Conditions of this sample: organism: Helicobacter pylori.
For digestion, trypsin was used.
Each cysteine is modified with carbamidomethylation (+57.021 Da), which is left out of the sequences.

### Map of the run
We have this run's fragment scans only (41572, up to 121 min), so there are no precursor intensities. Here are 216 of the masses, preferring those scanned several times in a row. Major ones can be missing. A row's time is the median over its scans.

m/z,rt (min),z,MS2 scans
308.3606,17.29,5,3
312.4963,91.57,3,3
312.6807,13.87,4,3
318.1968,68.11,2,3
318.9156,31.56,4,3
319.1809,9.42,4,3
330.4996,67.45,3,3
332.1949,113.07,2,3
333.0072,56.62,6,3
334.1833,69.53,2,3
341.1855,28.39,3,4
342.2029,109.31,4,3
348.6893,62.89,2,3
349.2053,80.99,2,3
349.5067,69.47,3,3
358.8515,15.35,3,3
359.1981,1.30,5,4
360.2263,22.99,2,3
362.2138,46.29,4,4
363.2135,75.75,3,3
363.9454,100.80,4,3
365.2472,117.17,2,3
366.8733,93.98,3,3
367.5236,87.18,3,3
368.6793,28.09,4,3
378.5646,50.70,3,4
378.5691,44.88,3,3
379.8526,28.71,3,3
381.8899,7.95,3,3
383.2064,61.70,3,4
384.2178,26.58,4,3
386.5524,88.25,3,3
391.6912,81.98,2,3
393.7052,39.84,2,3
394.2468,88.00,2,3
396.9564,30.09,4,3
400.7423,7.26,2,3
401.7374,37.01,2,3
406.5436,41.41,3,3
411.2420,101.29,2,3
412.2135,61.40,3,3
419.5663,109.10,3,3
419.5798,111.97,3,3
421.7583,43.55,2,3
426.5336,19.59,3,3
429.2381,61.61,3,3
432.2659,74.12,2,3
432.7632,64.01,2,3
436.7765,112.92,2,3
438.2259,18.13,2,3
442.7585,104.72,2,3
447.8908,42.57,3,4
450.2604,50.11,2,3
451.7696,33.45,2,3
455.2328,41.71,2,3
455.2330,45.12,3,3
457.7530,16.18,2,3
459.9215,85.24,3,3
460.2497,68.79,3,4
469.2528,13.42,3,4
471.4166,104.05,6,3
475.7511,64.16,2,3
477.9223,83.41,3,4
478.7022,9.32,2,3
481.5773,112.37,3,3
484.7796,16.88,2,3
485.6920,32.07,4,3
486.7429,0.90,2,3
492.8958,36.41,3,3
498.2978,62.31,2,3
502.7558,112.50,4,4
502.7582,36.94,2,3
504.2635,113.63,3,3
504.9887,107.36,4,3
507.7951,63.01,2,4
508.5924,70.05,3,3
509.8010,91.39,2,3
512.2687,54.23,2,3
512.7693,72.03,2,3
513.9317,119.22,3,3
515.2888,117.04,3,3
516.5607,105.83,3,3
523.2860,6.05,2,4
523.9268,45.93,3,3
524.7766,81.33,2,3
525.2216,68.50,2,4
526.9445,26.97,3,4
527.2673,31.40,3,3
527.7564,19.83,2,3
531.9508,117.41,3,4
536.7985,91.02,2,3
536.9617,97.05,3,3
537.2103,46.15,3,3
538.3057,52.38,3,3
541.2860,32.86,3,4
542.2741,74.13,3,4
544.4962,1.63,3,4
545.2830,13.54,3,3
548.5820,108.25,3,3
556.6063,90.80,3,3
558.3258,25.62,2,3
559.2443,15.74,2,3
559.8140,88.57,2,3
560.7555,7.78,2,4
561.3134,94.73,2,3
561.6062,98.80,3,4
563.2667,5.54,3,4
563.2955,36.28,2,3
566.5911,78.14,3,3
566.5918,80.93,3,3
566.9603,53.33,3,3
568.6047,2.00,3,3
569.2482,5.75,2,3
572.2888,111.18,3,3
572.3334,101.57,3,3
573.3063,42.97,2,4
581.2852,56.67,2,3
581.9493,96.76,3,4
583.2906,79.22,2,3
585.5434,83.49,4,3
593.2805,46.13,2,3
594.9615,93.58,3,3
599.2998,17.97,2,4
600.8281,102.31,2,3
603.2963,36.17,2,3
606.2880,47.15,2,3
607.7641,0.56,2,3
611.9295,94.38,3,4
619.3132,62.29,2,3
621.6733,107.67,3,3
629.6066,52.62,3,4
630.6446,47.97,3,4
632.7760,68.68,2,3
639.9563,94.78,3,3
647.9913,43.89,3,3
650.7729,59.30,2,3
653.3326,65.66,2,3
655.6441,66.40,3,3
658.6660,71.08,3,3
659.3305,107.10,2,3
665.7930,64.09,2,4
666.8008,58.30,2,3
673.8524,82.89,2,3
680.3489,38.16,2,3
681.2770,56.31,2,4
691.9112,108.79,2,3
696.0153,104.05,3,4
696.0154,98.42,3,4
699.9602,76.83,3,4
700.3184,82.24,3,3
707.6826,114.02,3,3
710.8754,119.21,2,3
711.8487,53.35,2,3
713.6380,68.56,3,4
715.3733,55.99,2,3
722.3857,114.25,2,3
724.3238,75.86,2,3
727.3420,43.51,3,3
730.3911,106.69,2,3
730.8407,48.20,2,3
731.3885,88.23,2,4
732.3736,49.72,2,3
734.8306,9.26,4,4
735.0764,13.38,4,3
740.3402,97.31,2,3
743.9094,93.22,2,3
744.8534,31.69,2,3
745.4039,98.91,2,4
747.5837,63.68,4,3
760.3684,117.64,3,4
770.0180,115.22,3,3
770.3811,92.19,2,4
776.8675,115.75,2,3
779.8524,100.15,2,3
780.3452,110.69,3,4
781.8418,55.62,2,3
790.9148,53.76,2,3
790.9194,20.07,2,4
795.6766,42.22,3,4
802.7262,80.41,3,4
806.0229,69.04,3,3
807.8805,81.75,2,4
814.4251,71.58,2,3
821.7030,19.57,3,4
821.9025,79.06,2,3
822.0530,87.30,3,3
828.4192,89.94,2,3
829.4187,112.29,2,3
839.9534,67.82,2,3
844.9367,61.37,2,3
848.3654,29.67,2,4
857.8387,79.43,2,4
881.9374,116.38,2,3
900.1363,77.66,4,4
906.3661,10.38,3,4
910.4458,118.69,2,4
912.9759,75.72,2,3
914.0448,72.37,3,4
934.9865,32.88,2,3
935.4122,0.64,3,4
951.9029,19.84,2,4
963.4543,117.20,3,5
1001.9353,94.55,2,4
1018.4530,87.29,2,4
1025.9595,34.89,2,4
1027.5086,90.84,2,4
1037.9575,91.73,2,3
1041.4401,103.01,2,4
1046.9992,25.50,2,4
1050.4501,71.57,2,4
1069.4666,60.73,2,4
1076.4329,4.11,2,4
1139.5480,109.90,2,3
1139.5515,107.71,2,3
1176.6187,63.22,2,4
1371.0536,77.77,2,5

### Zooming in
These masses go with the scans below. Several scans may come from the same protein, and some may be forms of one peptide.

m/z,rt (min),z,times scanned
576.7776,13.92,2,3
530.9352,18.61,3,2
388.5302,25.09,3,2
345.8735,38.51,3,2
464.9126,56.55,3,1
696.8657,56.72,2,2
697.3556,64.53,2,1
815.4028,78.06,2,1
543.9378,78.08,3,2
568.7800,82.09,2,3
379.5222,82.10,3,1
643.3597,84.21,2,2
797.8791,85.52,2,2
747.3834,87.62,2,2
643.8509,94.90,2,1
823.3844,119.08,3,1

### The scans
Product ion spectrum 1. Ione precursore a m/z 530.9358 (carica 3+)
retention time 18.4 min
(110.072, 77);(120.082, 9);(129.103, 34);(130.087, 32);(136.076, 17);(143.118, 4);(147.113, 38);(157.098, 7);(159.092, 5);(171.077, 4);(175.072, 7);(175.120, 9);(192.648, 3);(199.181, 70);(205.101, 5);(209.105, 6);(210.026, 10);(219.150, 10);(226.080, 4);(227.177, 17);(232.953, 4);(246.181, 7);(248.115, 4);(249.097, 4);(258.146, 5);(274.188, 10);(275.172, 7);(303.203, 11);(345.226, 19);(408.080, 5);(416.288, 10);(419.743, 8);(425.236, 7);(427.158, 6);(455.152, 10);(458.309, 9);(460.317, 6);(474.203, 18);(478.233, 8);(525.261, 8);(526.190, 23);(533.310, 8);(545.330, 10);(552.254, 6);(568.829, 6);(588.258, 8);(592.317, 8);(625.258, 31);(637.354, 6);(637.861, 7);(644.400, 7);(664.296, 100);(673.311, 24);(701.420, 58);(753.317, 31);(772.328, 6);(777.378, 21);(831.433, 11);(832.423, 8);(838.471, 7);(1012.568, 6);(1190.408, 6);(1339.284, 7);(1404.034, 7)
Peptide matches:
  DSDHVAQHGVELGVK - 0.95
Source protein: a variant or close relative of SabA N-terminal extracellular adhesion domain-containing protein (BB432_01705, A0AAX0RKH3)
Peaks accounted for: y1 = 147.113 | y2 = 246.181 | y3 = 303.203 | y4 = 416.288 | y5 = 545.330 | y6 = 644.400 | y7 = 701.420 | y8 = 838.471 | y8 2+ = 419.743 | y11 2+ = 568.829 | y12 2+ = 637.354 | y12 3+ = 425.236 | b4 = 455.152 | b6 = 625.258 | b7 = 753.317 | b9 2+ = 474.203 | b11 2+ = 588.258 | b13 2+ = 673.311 | y1-H2O = 129.103 | y1-NH3 = 130.087 | a2 = 175.072 | a4 = 427.158 | parent-NH3 3+ = 525.261 | int. GV = 157.098 | H immonium = 110.072 | y12 2+ iso1 = 637.861

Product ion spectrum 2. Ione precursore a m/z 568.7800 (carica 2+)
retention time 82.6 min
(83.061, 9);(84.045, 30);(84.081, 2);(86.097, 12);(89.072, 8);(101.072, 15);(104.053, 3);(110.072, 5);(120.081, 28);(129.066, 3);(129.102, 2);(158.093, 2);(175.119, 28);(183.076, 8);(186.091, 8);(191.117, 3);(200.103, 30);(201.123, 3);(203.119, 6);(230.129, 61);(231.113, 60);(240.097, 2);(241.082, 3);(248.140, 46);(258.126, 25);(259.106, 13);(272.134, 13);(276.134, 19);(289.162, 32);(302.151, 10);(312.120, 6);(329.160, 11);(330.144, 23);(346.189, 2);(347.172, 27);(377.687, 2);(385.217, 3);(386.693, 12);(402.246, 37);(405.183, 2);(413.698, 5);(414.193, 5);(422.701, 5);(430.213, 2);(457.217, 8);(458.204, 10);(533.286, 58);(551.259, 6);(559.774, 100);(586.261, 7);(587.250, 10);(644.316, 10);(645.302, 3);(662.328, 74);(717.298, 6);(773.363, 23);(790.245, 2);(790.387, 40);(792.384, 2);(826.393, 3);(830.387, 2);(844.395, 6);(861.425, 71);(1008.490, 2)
Peptide matches:
  QFAQEMLNR - 0.99
Source protein: SabA N-terminal extracellular adhesion domain-containing protein (BB432_01705, A0AAX0RKH3)
Peaks accounted for: y1 = 175.119 | y2 = 289.162 | y3 = 402.246 | y4 = 533.286 | y5 = 662.328 | y6 = 790.387 | y7 = 861.425 | y8 = 1008.490 | b2 = 276.134 | b3 = 347.172 | y1-NH3 = 158.093 | y2-NH3 = 272.134 | y3-NH3 = 385.217 | y5-H2O = 644.316 | y5-NH3 = 645.302 | y6-NH3 = 773.363 | y6-H2O 2+ = 386.693 | y7-NH3 = 844.395 | y7-NH3 2+ = 422.701 | b2-H2O = 258.126 | b2-NH3 = 259.106 | b3-H2O = 329.160 | b3-NH3 = 330.144 | b4-H2O = 457.217 | b4-NH3 = 458.204 | b5-H2O = 586.261 | b5-NH3 = 587.250 | b6-H2O = 717.298 | b7-H2O = 830.387 | a1 = 101.072 | a2 = 248.140 | parent-H2O 2+ = 559.774 | int. AQ = 200.103 | E-H2O immonium = 84.045 | L/I immonium = 86.097 | M immonium = 104.053 | F immonium = 120.081

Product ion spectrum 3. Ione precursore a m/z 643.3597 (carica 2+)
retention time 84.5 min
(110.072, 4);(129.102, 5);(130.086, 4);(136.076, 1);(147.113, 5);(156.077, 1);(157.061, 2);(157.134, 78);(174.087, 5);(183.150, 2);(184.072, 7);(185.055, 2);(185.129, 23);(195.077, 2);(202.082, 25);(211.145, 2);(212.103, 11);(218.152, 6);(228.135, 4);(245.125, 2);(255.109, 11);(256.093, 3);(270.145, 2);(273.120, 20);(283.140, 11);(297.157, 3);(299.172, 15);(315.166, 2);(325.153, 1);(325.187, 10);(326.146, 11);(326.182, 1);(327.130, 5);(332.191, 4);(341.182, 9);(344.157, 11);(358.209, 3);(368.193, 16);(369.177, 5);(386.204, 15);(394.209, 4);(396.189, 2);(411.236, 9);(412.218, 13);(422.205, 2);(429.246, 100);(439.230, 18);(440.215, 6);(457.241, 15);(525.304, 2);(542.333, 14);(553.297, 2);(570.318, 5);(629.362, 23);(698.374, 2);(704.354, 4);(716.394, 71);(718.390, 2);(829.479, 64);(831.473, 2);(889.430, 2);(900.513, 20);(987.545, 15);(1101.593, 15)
Peptide matches:
  AINSAISSLPNAK - 0.99
Source protein: SabA N-terminal extracellular adhesion domain-containing protein (BB432_01705, A0AAX0RKH3)
Peaks accounted for: y1 = 147.113 | y2 = 218.152 | y3 = 332.191 | y4 = 429.246 | y5 = 542.333 | y6 = 629.362 | y7 = 716.394 | y8 = 829.479 | y9 = 900.513 | y10 = 987.545 | y11 = 1101.593 | b2 = 185.129 | b3 = 299.172 | b4 = 386.204 | b5 = 457.241 | y1-H2O = 129.102 | y1-NH3 = 130.086 | y3-NH3 = 315.166 | y4-H2O = 411.236 | y4-NH3 = 412.218 | y5-NH3 = 525.304 | b4-H2O = 368.193 | b4-NH3 = 369.177 | b5-H2O = 439.230 | b5-NH3 = 440.215 | b6-NH3 = 553.297 | a2 = 157.134 | a4 = 358.209 | int. NS-CO = 174.087 | int. LP-CO = 183.150 | int. NS-H2O = 184.072 | int. NS = 202.082 | int. LP = 211.145 | int. PN = 212.103 | int. IN = 228.135 | int. NSA-H2O = 255.109 | int. NSA = 273.120 | int. PNA = 283.140 | int. LPN = 325.187

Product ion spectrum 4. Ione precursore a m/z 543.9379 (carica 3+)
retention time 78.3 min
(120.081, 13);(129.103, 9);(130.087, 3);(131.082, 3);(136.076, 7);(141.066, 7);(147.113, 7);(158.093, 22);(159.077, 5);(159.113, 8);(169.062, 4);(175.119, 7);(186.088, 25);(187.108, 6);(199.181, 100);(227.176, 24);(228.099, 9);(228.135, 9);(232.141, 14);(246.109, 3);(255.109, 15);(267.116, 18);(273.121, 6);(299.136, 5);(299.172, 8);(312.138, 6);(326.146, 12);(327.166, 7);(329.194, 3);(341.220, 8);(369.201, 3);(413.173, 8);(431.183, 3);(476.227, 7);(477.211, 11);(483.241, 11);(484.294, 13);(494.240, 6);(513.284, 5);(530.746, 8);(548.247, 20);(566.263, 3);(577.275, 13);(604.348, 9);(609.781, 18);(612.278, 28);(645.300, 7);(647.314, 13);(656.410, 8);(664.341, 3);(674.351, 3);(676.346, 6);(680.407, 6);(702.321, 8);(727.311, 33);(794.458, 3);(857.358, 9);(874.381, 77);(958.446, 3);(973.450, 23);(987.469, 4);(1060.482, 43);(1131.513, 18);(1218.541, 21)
Peptide matches:
  IINASASVFDENHGR - 0.99
Source protein: L-seryl-tRNA(Sec) selenium transferase (selA, A0A7K1NZG4)
Peaks accounted for: y1 = 175.119 | y2 = 232.141 | y3 = 369.201 | y4 = 483.241 | y5 = 612.278 | y6 = 727.311 | y7 = 874.381 | y8 = 973.450 | y9 = 1060.482 | y9 2+ = 530.746 | y10 = 1131.513 | y10 2+ = 566.263 | y11 = 1218.541 | y11 2+ = 609.781 | y12 2+ = 645.300 | y13 2+ = 702.321 | b2 = 227.176 | b3 = 341.220 | y1-NH3 = 158.093 | y7-NH3 = 857.358 | a2 = 199.181 | int. AS-CO = 131.082 | int. AS-H2O = 141.066 | int. AS = 159.077 | int. SV-CO = 159.113 | int. NA = 186.088 | int. SV = 187.108 | int. SAS-H2O = 228.099 | int. IN = 228.135 | int. SAS = 246.109 | int. NAS-H2O = 255.109 | int. NAS = 273.121 | int. INA = 299.172 | F immonium = 120.081

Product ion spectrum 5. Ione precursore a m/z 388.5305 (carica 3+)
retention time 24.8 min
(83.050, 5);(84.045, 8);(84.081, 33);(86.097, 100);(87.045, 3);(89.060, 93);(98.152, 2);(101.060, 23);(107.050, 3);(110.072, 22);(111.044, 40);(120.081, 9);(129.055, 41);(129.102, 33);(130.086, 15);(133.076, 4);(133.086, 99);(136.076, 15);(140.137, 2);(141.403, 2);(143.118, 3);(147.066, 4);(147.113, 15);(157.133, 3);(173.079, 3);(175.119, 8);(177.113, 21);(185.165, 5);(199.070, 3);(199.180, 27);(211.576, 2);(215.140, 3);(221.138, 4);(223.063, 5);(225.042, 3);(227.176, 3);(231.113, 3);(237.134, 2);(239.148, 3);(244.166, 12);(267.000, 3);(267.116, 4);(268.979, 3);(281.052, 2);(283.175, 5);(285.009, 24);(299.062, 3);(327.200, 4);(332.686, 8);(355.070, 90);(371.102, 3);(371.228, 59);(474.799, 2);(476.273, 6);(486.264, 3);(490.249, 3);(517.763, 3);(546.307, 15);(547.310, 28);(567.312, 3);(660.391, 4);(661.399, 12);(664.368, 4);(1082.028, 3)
Peptide matches: no peptide assigned

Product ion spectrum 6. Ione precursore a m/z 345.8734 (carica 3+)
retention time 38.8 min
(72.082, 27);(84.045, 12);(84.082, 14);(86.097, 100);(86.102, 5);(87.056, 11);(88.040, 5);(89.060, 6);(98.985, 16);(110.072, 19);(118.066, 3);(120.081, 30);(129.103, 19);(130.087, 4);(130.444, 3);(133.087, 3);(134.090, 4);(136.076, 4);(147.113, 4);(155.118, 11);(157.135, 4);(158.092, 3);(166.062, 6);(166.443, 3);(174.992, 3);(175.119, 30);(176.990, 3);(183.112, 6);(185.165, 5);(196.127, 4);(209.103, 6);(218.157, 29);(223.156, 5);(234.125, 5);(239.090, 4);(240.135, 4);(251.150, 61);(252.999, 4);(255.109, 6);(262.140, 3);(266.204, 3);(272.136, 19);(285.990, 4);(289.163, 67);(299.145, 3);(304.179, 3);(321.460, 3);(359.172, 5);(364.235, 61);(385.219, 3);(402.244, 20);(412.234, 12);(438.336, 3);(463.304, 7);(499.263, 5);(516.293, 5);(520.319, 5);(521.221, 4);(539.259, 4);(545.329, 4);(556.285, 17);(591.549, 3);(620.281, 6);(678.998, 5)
Peptide matches:
  LHLVGNINR - 0.99
Source protein: L-seryl-tRNA(Sec) selenium transferase (selA, A0A7K1NZG4)
Peaks accounted for: y1 = 175.119 | y2 = 289.163 | y3 = 402.244 | y4 = 516.293 | b2 = 251.150 | b3 = 364.235 | b4 = 463.304 | y1-NH3 = 158.092 | y2-NH3 = 272.136 | y3-NH3 = 385.219 | y4-NH3 = 499.263 | y5-NH3 = 556.285 | a2 = 223.156 | V immonium = 72.082 | L/I immonium = 86.097 | N immonium = 87.056 | H immonium = 110.072

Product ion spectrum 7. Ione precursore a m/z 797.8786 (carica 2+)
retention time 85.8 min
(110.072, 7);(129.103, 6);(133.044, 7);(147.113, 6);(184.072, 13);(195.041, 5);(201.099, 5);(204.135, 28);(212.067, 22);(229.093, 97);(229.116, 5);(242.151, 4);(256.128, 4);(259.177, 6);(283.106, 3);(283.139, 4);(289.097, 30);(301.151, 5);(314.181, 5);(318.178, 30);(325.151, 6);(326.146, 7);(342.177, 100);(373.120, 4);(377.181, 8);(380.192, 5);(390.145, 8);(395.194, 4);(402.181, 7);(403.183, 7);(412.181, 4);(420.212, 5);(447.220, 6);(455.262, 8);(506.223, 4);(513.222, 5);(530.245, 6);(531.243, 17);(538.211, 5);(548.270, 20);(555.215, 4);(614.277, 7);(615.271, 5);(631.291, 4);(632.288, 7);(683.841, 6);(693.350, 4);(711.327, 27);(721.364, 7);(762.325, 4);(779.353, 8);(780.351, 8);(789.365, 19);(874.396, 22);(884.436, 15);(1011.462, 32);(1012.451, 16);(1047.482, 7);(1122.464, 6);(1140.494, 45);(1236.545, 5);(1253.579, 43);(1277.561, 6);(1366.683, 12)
Peptide matches:
  NNIIEHYYTENGK - 0.99
Source protein: a variant or close relative of SabA N-terminal extracellular adhesion domain-containing protein (BB432_01705, A0AAX0RKH3)
Peaks accounted for: y1 = 147.113 | y2 = 204.135 | y3 = 318.178 | y4 = 447.220 | y5 = 548.270 | y6 = 711.327 | y7 = 874.396 | y8 = 1011.462 | y8 2+ = 506.223 | y9 = 1140.494 | y10 = 1253.579 | y11 = 1366.683 | y11 2+ = 683.841 | b2 = 229.093 | b3 = 342.177 | b4 = 455.262 | b6 = 721.364 | b7 = 884.436 | b8 = 1047.482 | b10 = 1277.561 | y1-H2O = 129.103 | y3-NH3 = 301.151 | y5-NH3 = 531.243 | y10-NH3 = 1236.545 | b2-NH3 = 212.067 | b3-NH3 = 325.151 | a2 = 201.099 | a3 = 314.181 | parent-NH3 2+ = 789.365 | int. IEH = 380.192 | H immonium = 110.072

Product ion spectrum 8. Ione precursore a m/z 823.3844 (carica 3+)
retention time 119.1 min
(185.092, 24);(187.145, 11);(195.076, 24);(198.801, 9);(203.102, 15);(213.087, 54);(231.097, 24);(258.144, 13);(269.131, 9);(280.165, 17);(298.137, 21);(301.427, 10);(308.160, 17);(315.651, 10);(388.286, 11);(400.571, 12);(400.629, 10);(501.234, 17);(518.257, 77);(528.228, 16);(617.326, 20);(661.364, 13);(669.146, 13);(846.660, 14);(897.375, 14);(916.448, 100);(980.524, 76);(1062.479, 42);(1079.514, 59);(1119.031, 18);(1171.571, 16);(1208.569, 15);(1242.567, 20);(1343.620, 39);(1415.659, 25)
Peptide matches:
  ETLN[Deamidated]SLEQHTAYYGNQVNQEK as its M+1 isotope - 0.85
  ETLNSLEQ[Deamidated]HTAYYGNQVNQEK as its M+1 isotope - 0.05
Source protein: a variant or close relative of SabA N-terminal extracellular adhesion domain-containing protein (BB432_01705, A0AAX0RKH3)
Peaks accounted for (best match): y4 = 518.257 | y5 = 617.326 | y8 = 916.448 | y9 = 1079.514 | y10 = 1242.567 | y18 2+ = 1062.479 | y19 2+ = 1119.031 | b2 = 231.097 | y2-H2O = 258.144 | y4-NH3 = 501.234 | b2-H2O = 213.087 | b5-H2O = 528.228 | a2 = 203.102

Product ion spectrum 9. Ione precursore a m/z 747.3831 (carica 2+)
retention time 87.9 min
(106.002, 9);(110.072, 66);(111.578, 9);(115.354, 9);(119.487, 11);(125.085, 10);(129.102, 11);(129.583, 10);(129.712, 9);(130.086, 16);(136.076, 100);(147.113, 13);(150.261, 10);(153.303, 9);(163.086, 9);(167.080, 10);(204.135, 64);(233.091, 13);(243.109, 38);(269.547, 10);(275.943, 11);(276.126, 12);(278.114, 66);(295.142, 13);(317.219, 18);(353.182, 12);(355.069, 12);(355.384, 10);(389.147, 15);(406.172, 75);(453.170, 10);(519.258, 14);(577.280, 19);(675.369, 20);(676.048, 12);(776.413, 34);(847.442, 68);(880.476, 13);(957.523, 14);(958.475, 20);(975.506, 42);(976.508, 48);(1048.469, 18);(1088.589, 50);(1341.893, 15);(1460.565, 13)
Peptide matches:
  YNQLQATTQELGK - 0.99
Source protein: SabA N-terminal extracellular adhesion domain-containing protein (BB432_01705, A0AAX0RKH3)
Peaks accounted for: y1 = 147.113 | y2 = 204.135 | y3 = 317.219 | y6 = 675.369 | y7 = 776.413 | y8 = 847.442 | y9 = 975.506 | y10 = 1088.589 | b2 = 278.114 | b3 = 406.172 | b4 = 519.258 | y1-H2O = 129.102 | y1-NH3 = 130.086 | y9-NH3 = 958.475 | b3-NH3 = 389.147 | int. NQ = 243.109 | Y immonium = 136.076 | y9 iso1 = 976.508

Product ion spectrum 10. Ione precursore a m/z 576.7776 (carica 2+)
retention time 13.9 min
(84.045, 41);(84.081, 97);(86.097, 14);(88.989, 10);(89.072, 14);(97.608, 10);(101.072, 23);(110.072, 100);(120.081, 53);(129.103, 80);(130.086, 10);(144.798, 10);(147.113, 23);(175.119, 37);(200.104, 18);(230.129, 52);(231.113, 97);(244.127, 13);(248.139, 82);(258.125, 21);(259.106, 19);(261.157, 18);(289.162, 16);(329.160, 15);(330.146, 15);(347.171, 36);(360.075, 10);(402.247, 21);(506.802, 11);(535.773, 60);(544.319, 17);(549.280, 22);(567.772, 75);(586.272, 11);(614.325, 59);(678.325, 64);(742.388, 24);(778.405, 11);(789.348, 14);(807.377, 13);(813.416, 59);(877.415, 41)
Compared with scan 2, this peptide measures about 16.00 Da heavier. The peaks in common include that scan's b3, y1, y2 and y3. Moved by the same mass: scan 2's y4 to 549.280, y5 to 678.325, y7 to 877.415.
Peptide matches:
  QFAQEM[Oxidation]LNR - 0.99
Source protein: SabA N-terminal extracellular adhesion domain-containing protein (BB432_01705, A0AAX0RKH3)
Peaks accounted for: y1 = 175.119 | y2 = 289.162 | y3 = 402.247 | y4 = 549.280 | y5 = 678.325 | y7 = 877.415 | b3 = 347.171 | y5-CH4SO = 614.325 | y6-CH4SO = 742.388 | y6-NH3 = 789.348 | y7-CH4SO = 813.416 | b2-H2O = 258.125 | b2-NH3 = 259.106 | b3-H2O = 329.160 | b3-NH3 = 330.146 | a1 = 101.072 | a2 = 248.139 | parent-H2O 2+ = 567.772 | int. AQ = 200.104 | E-H2O immonium = 84.045 | L/I immonium = 86.097 | F immonium = 120.081

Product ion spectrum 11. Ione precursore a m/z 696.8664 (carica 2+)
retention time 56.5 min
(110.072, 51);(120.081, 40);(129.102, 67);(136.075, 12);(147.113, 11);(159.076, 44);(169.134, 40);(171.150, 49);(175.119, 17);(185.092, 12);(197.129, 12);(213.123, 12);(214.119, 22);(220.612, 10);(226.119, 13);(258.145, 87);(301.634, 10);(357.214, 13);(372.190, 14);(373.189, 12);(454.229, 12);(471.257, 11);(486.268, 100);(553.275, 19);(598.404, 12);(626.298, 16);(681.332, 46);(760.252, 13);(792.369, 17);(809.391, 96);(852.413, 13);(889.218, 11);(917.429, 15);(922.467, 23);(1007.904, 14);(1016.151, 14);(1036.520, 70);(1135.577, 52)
Peptide matches:
  TGVVNIQQTNYR - 0.99
Source protein: a variant or close relative of SabA N-terminal extracellular adhesion domain-containing protein (BB432_01705, A0AAX0RKH3)
Peaks accounted for: y1 = 175.119 | y4 = 553.275 | y5 = 681.332 | y6 = 809.391 | y7 = 922.467 | y8 = 1036.520 | y9 = 1135.577 | b2 = 159.076 | b3 = 258.145 | b4 = 357.214 | b5 = 471.257 | y6-NH3 = 792.369 | b5-NH3 = 454.229 | int. VN = 214.119 | Y immonium = 136.075

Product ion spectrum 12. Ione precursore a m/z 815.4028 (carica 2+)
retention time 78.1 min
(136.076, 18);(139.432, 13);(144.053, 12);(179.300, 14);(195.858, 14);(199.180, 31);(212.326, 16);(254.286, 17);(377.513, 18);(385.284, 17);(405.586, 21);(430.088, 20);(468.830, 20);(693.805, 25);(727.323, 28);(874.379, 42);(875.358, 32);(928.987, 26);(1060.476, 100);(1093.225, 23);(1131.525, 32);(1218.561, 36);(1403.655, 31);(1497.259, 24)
The same neutral mass as scan 4, in a different charge state and at about the same time. Recurring here: scan 4's y6, y7, y9, y10 and y11.
Peptide matches:
  IINASASVFDENHGR - 0.90
Source protein: L-seryl-tRNA(Sec) selenium transferase (selA, A0A7K1NZG4)
Peaks accounted for: y6 = 727.323 | y7 = 874.379 | y9 = 1060.476 | y10 = 1131.525 | y11 = 1218.561 | y13 = 1403.655 | y13-NH3 2+ = 693.805 | a2 = 199.180

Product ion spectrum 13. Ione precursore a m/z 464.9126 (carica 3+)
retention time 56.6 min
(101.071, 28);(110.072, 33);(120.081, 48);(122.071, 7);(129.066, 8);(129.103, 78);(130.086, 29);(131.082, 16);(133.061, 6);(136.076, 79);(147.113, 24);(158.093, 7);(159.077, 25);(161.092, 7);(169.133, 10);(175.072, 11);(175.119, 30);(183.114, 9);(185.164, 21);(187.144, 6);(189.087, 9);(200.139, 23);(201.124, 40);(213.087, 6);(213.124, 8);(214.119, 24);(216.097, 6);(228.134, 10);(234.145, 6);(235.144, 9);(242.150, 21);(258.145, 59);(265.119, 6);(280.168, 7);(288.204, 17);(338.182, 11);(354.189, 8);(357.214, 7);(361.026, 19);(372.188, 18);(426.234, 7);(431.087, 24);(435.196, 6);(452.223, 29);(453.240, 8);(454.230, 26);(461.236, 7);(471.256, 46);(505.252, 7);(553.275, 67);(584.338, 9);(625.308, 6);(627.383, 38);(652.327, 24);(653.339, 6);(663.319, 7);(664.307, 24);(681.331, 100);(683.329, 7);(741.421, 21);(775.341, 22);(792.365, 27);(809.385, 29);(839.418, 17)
The same neutral mass as scan 11, at another charge and at about the same time. Shared peaks include scan 11's b2, b3, b4, b5, y1, y4, y5 and y6.
Peptide matches:
  TGVVNIQQTNYR - 0.99
Source protein: a variant or close relative of SabA N-terminal extracellular adhesion domain-containing protein (BB432_01705, A0AAX0RKH3)
Peaks accounted for: y1 = 175.119 | y2 = 338.182 | y3 = 452.223 | y4 = 553.275 | y5 = 681.331 | y6 = 809.385 | b2 = 159.077 | b3 = 258.145 | b4 = 357.214 | b5 = 471.256 | b6 = 584.338 | y1-NH3 = 158.093 | y3-NH3 = 435.196 | y5-H2O = 663.319 | y5-NH3 = 664.307 | y6-NH3 = 792.365 | b5-NH3 = 454.230 | a2 = 131.082 | int. NI-CO = 200.139 | int. VN = 214.119 | int. TN = 216.097 | int. NI = 228.134 | int. IQ = 242.150 | Q immonium = 101.071 | Y immonium = 136.076

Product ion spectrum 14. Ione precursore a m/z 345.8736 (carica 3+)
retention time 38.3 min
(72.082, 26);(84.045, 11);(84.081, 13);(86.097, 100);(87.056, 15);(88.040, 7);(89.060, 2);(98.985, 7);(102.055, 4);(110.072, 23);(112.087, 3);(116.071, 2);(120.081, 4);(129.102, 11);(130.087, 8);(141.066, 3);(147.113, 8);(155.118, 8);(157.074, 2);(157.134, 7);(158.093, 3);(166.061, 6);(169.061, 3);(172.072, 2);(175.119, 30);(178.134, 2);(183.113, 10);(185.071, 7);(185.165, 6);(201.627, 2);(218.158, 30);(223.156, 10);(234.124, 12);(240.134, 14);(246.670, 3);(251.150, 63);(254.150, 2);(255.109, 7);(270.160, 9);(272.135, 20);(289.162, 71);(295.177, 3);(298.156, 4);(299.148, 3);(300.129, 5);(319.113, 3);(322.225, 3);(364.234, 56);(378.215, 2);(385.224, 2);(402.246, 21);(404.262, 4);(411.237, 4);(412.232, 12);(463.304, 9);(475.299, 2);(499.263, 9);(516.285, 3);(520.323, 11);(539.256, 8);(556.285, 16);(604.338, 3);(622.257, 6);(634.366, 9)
The same precursor as scan 6. Recurring here: scan 6's b2, b3, b4, y1, y2, y3 and y4.
Peptide matches:
  LHLVGNINR - 0.99
Source protein: L-seryl-tRNA(Sec) selenium transferase (selA, A0A7K1NZG4)
Peaks accounted for: y1 = 175.119 | y2 = 289.162 | y3 = 402.246 | y3 2+ = 201.627 | y4 = 516.285 | b2 = 251.150 | b3 = 364.234 | b4 = 463.304 | b5 = 520.323 | b6 = 634.366 | y1-NH3 = 158.093 | y2-NH3 = 272.135 | y4-NH3 = 499.263 | y5-NH3 = 556.285 | a2 = 223.156 | int. GN = 172.072 | V immonium = 72.082 | L/I immonium = 86.097 | N immonium = 87.056 | H immonium = 110.072 | R-NH3 immonium = 112.087

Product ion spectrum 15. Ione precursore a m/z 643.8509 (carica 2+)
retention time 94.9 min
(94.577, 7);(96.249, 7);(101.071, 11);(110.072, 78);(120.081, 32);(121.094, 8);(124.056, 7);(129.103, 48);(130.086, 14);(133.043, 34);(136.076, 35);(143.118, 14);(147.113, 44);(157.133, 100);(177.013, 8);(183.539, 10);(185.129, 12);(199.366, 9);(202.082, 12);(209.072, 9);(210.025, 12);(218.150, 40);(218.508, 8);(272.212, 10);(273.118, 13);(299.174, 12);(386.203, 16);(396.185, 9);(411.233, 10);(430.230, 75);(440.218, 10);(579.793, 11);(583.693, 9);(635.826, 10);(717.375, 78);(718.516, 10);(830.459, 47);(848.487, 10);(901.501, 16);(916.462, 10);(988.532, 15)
Relative to scan 3, this peptide measures about 0.98 Da heavier. The peaks in common include that scan's b2, b3, b4, y1 and y2. Moved by the same mass: scan 3's y4 to 430.230, y7 to 717.375, y8 to 830.459, y9 to 901.501, y10 to 988.532.
Peptide matches:
  AINSAISSLPN[Deamidated]AK - 0.99
Source protein: SabA N-terminal extracellular adhesion domain-containing protein (BB432_01705, A0AAX0RKH3)
Peaks accounted for: y1 = 147.113 | y2 = 218.150 | y4 = 430.230 | y7 = 717.375 | y8 = 830.459 | y9 = 901.501 | y10 = 988.532 | b2 = 185.129 | b3 = 299.174 | b4 = 386.203 | y1-H2O = 129.103 | y1-NH3 = 130.086 | b5-NH3 = 440.218 | a2 = 157.133 | int. NS = 202.082 | int. NSA = 273.118

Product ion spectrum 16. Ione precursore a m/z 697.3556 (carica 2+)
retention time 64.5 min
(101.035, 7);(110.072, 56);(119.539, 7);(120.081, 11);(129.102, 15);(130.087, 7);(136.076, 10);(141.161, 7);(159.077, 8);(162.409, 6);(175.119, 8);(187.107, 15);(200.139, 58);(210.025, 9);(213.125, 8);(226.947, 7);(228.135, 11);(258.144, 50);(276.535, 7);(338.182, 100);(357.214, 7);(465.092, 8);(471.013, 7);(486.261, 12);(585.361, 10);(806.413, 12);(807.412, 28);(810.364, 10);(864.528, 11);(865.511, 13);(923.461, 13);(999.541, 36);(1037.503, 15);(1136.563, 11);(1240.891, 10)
Against scan 11, this peptide measures about 0.98 Da heavier. Shared peaks include that scan's b2, b3, b4 and y1. Moved by the same mass: scan 11's y7 to 923.461, y8 to 1037.503, y9 to 1136.563.
Peptide matches:
  TGVVNIQQTN[Deamidated]YR - 0.95
Source protein: a variant or close relative of SabA N-terminal extracellular adhesion domain-containing protein (BB432_01705, A0AAX0RKH3)
Peaks accounted for: y1 = 175.119 | y2 = 338.182 | y7 = 923.461 | y8 = 1037.503 | y9 = 1136.563 | b2 = 159.077 | b3 = 258.144 | b4 = 357.214 | Y immonium = 136.076

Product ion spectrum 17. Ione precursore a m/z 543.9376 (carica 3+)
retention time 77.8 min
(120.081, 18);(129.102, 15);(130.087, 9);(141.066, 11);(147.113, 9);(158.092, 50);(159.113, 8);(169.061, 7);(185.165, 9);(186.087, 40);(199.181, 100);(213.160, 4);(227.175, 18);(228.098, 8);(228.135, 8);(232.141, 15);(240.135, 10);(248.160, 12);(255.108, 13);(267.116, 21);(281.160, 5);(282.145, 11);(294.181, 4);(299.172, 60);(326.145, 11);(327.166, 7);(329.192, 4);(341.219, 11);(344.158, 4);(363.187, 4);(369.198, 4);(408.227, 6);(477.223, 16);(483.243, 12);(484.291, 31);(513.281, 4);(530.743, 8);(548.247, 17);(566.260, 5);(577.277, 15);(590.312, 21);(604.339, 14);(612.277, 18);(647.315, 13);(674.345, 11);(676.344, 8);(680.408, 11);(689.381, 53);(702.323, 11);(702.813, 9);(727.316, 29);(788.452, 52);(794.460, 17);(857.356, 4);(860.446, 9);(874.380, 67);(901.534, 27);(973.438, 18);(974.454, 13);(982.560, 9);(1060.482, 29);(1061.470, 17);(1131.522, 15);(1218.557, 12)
Same neutral mass as scan 12, in a different charge state and at about the same time. Shared peaks include scan 12's y6, y7, y9, y10 and y11.
Peptide matches:
  IINASASVFDENHGR - 0.99
Source protein: L-seryl-tRNA(Sec) selenium transferase (selA, A0A7K1NZG4)
Peaks accounted for: y2 = 232.141 | y3 = 369.198 | y4 = 483.243 | y5 = 612.277 | y6 = 727.316 | y7 = 874.380 | y8 = 973.438 | y9 = 1060.482 | y9 2+ = 530.743 | y10 = 1131.522 | y10 2+ = 566.260 | y11 = 1218.557 | y13 2+ = 702.323 | b2 = 227.175 | b3 = 341.219 | y1-NH3 = 158.092 | y7-NH3 = 857.356 | a2 = 199.181 | int. NA = 186.087 | int. IN = 228.135 | int. INA = 299.172 | int. NASA = 344.158 | F immonium = 120.081

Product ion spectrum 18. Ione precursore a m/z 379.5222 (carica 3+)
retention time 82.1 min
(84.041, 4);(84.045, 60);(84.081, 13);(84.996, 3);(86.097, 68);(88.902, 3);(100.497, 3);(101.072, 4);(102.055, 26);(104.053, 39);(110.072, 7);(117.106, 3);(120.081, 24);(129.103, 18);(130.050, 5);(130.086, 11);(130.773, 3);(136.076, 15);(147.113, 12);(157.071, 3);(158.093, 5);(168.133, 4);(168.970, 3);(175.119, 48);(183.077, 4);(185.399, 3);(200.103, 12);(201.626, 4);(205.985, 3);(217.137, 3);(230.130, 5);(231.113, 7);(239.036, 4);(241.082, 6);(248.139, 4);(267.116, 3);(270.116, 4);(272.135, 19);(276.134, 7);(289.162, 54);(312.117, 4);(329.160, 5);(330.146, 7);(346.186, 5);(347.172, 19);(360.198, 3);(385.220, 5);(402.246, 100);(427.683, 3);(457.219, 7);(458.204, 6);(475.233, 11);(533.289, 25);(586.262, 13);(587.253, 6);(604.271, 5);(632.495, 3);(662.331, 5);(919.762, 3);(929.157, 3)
Same neutral mass as scan 2, in a different charge state. The peaks in common include scan 2's b2, b3, y1, y2, y3, y4 and y5.
Peptide matches:
  QFAQEMLNR - 0.99
Source protein: SabA N-terminal extracellular adhesion domain-containing protein (BB432_01705, A0AAX0RKH3)
Peaks accounted for: y1 = 175.119 | y2 = 289.162 | y3 = 402.246 | y3 2+ = 201.626 | y4 = 533.289 | y5 = 662.331 | b2 = 276.134 | b3 = 347.172 | b4 = 475.233 | b5 = 604.271 | y1-NH3 = 158.093 | y2-NH3 = 272.135 | y3-NH3 = 385.220 | b3-H2O = 329.160 | b3-NH3 = 330.146 | b4-H2O = 457.219 | b4-NH3 = 458.204 | b5-H2O = 586.262 | b5-NH3 = 587.253 | a1 = 101.072 | a2 = 248.139 | int. AQ = 200.103 | E-H2O immonium = 84.045 | L/I immonium = 86.097 | E immonium = 102.055 | M immonium = 104.053 | F immonium = 120.081

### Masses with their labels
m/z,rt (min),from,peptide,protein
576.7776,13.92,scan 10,QFAQEM[Oxidation]LNR,SabA N-terminal extracellular adhesion domain-containing protein (A0AAX0RKH3)
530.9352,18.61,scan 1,DSDHVAQHGVELGVK,a variant or close relative of SabA N-terminal extracellular adhesion domain-containing protein (A0AAX0RKH3)
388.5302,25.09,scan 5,unassigned,-
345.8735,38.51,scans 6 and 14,LHLVGNINR,selA
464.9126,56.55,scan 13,TGVVNIQQTNYR,a variant or close relative of SabA N-terminal extracellular adhesion domain-containing protein (A0AAX0RKH3)
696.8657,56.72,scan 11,TGVVNIQQTNYR,a variant or close relative of SabA N-terminal extracellular adhesion domain-containing protein (A0AAX0RKH3)
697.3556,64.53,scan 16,TGVVNIQQTN[Deamidated]YR,a variant or close relative of SabA N-terminal extracellular adhesion domain-containing protein (A0AAX0RKH3)
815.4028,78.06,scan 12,IINASASVFDENHGR,selA
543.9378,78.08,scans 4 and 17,IINASASVFDENHGR,selA
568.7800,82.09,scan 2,QFAQEMLNR,SabA N-terminal extracellular adhesion domain-containing protein (A0AAX0RKH3)
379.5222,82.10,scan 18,QFAQEMLNR,SabA N-terminal extracellular adhesion domain-containing protein (A0AAX0RKH3)
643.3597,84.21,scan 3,AINSAISSLPNAK,SabA N-terminal extracellular adhesion domain-containing protein (A0AAX0RKH3)
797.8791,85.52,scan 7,NNIIEHYYTENGK,a variant or close relative of SabA N-terminal extracellular adhesion domain-containing protein (A0AAX0RKH3)
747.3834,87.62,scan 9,YNQLQATTQELGK,SabA N-terminal extracellular adhesion domain-containing protein (A0AAX0RKH3)
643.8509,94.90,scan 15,AINSAISSLPN[Deamidated]AK,SabA N-terminal extracellular adhesion domain-containing protein (A0AAX0RKH3)
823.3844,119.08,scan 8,ETLN[Deamidated]SLEQHTAYYGNQVNQEK as its M+1 isotope,a variant or close relative of SabA N-terminal extracellular adhesion domain-containing protein (A0AAX0RKH3)

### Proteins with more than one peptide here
- Scans 1, 2, 3, 7, 8, 9, 10, 11, 13, 15, 16 and 18: 7 peptides of SabA N-terminal extracellular adhesion domain-containing protein (BB432_01705, A0AAX0RKH3) or of its close relatives.
- Scans 4, 6, 12, 14 and 17: 2 peptides of L-seryl-tRNA(Sec) selenium transferase (selA, A0A7K1NZG4). These scans cover residues 20-34 and 136-144 of its 386 residues.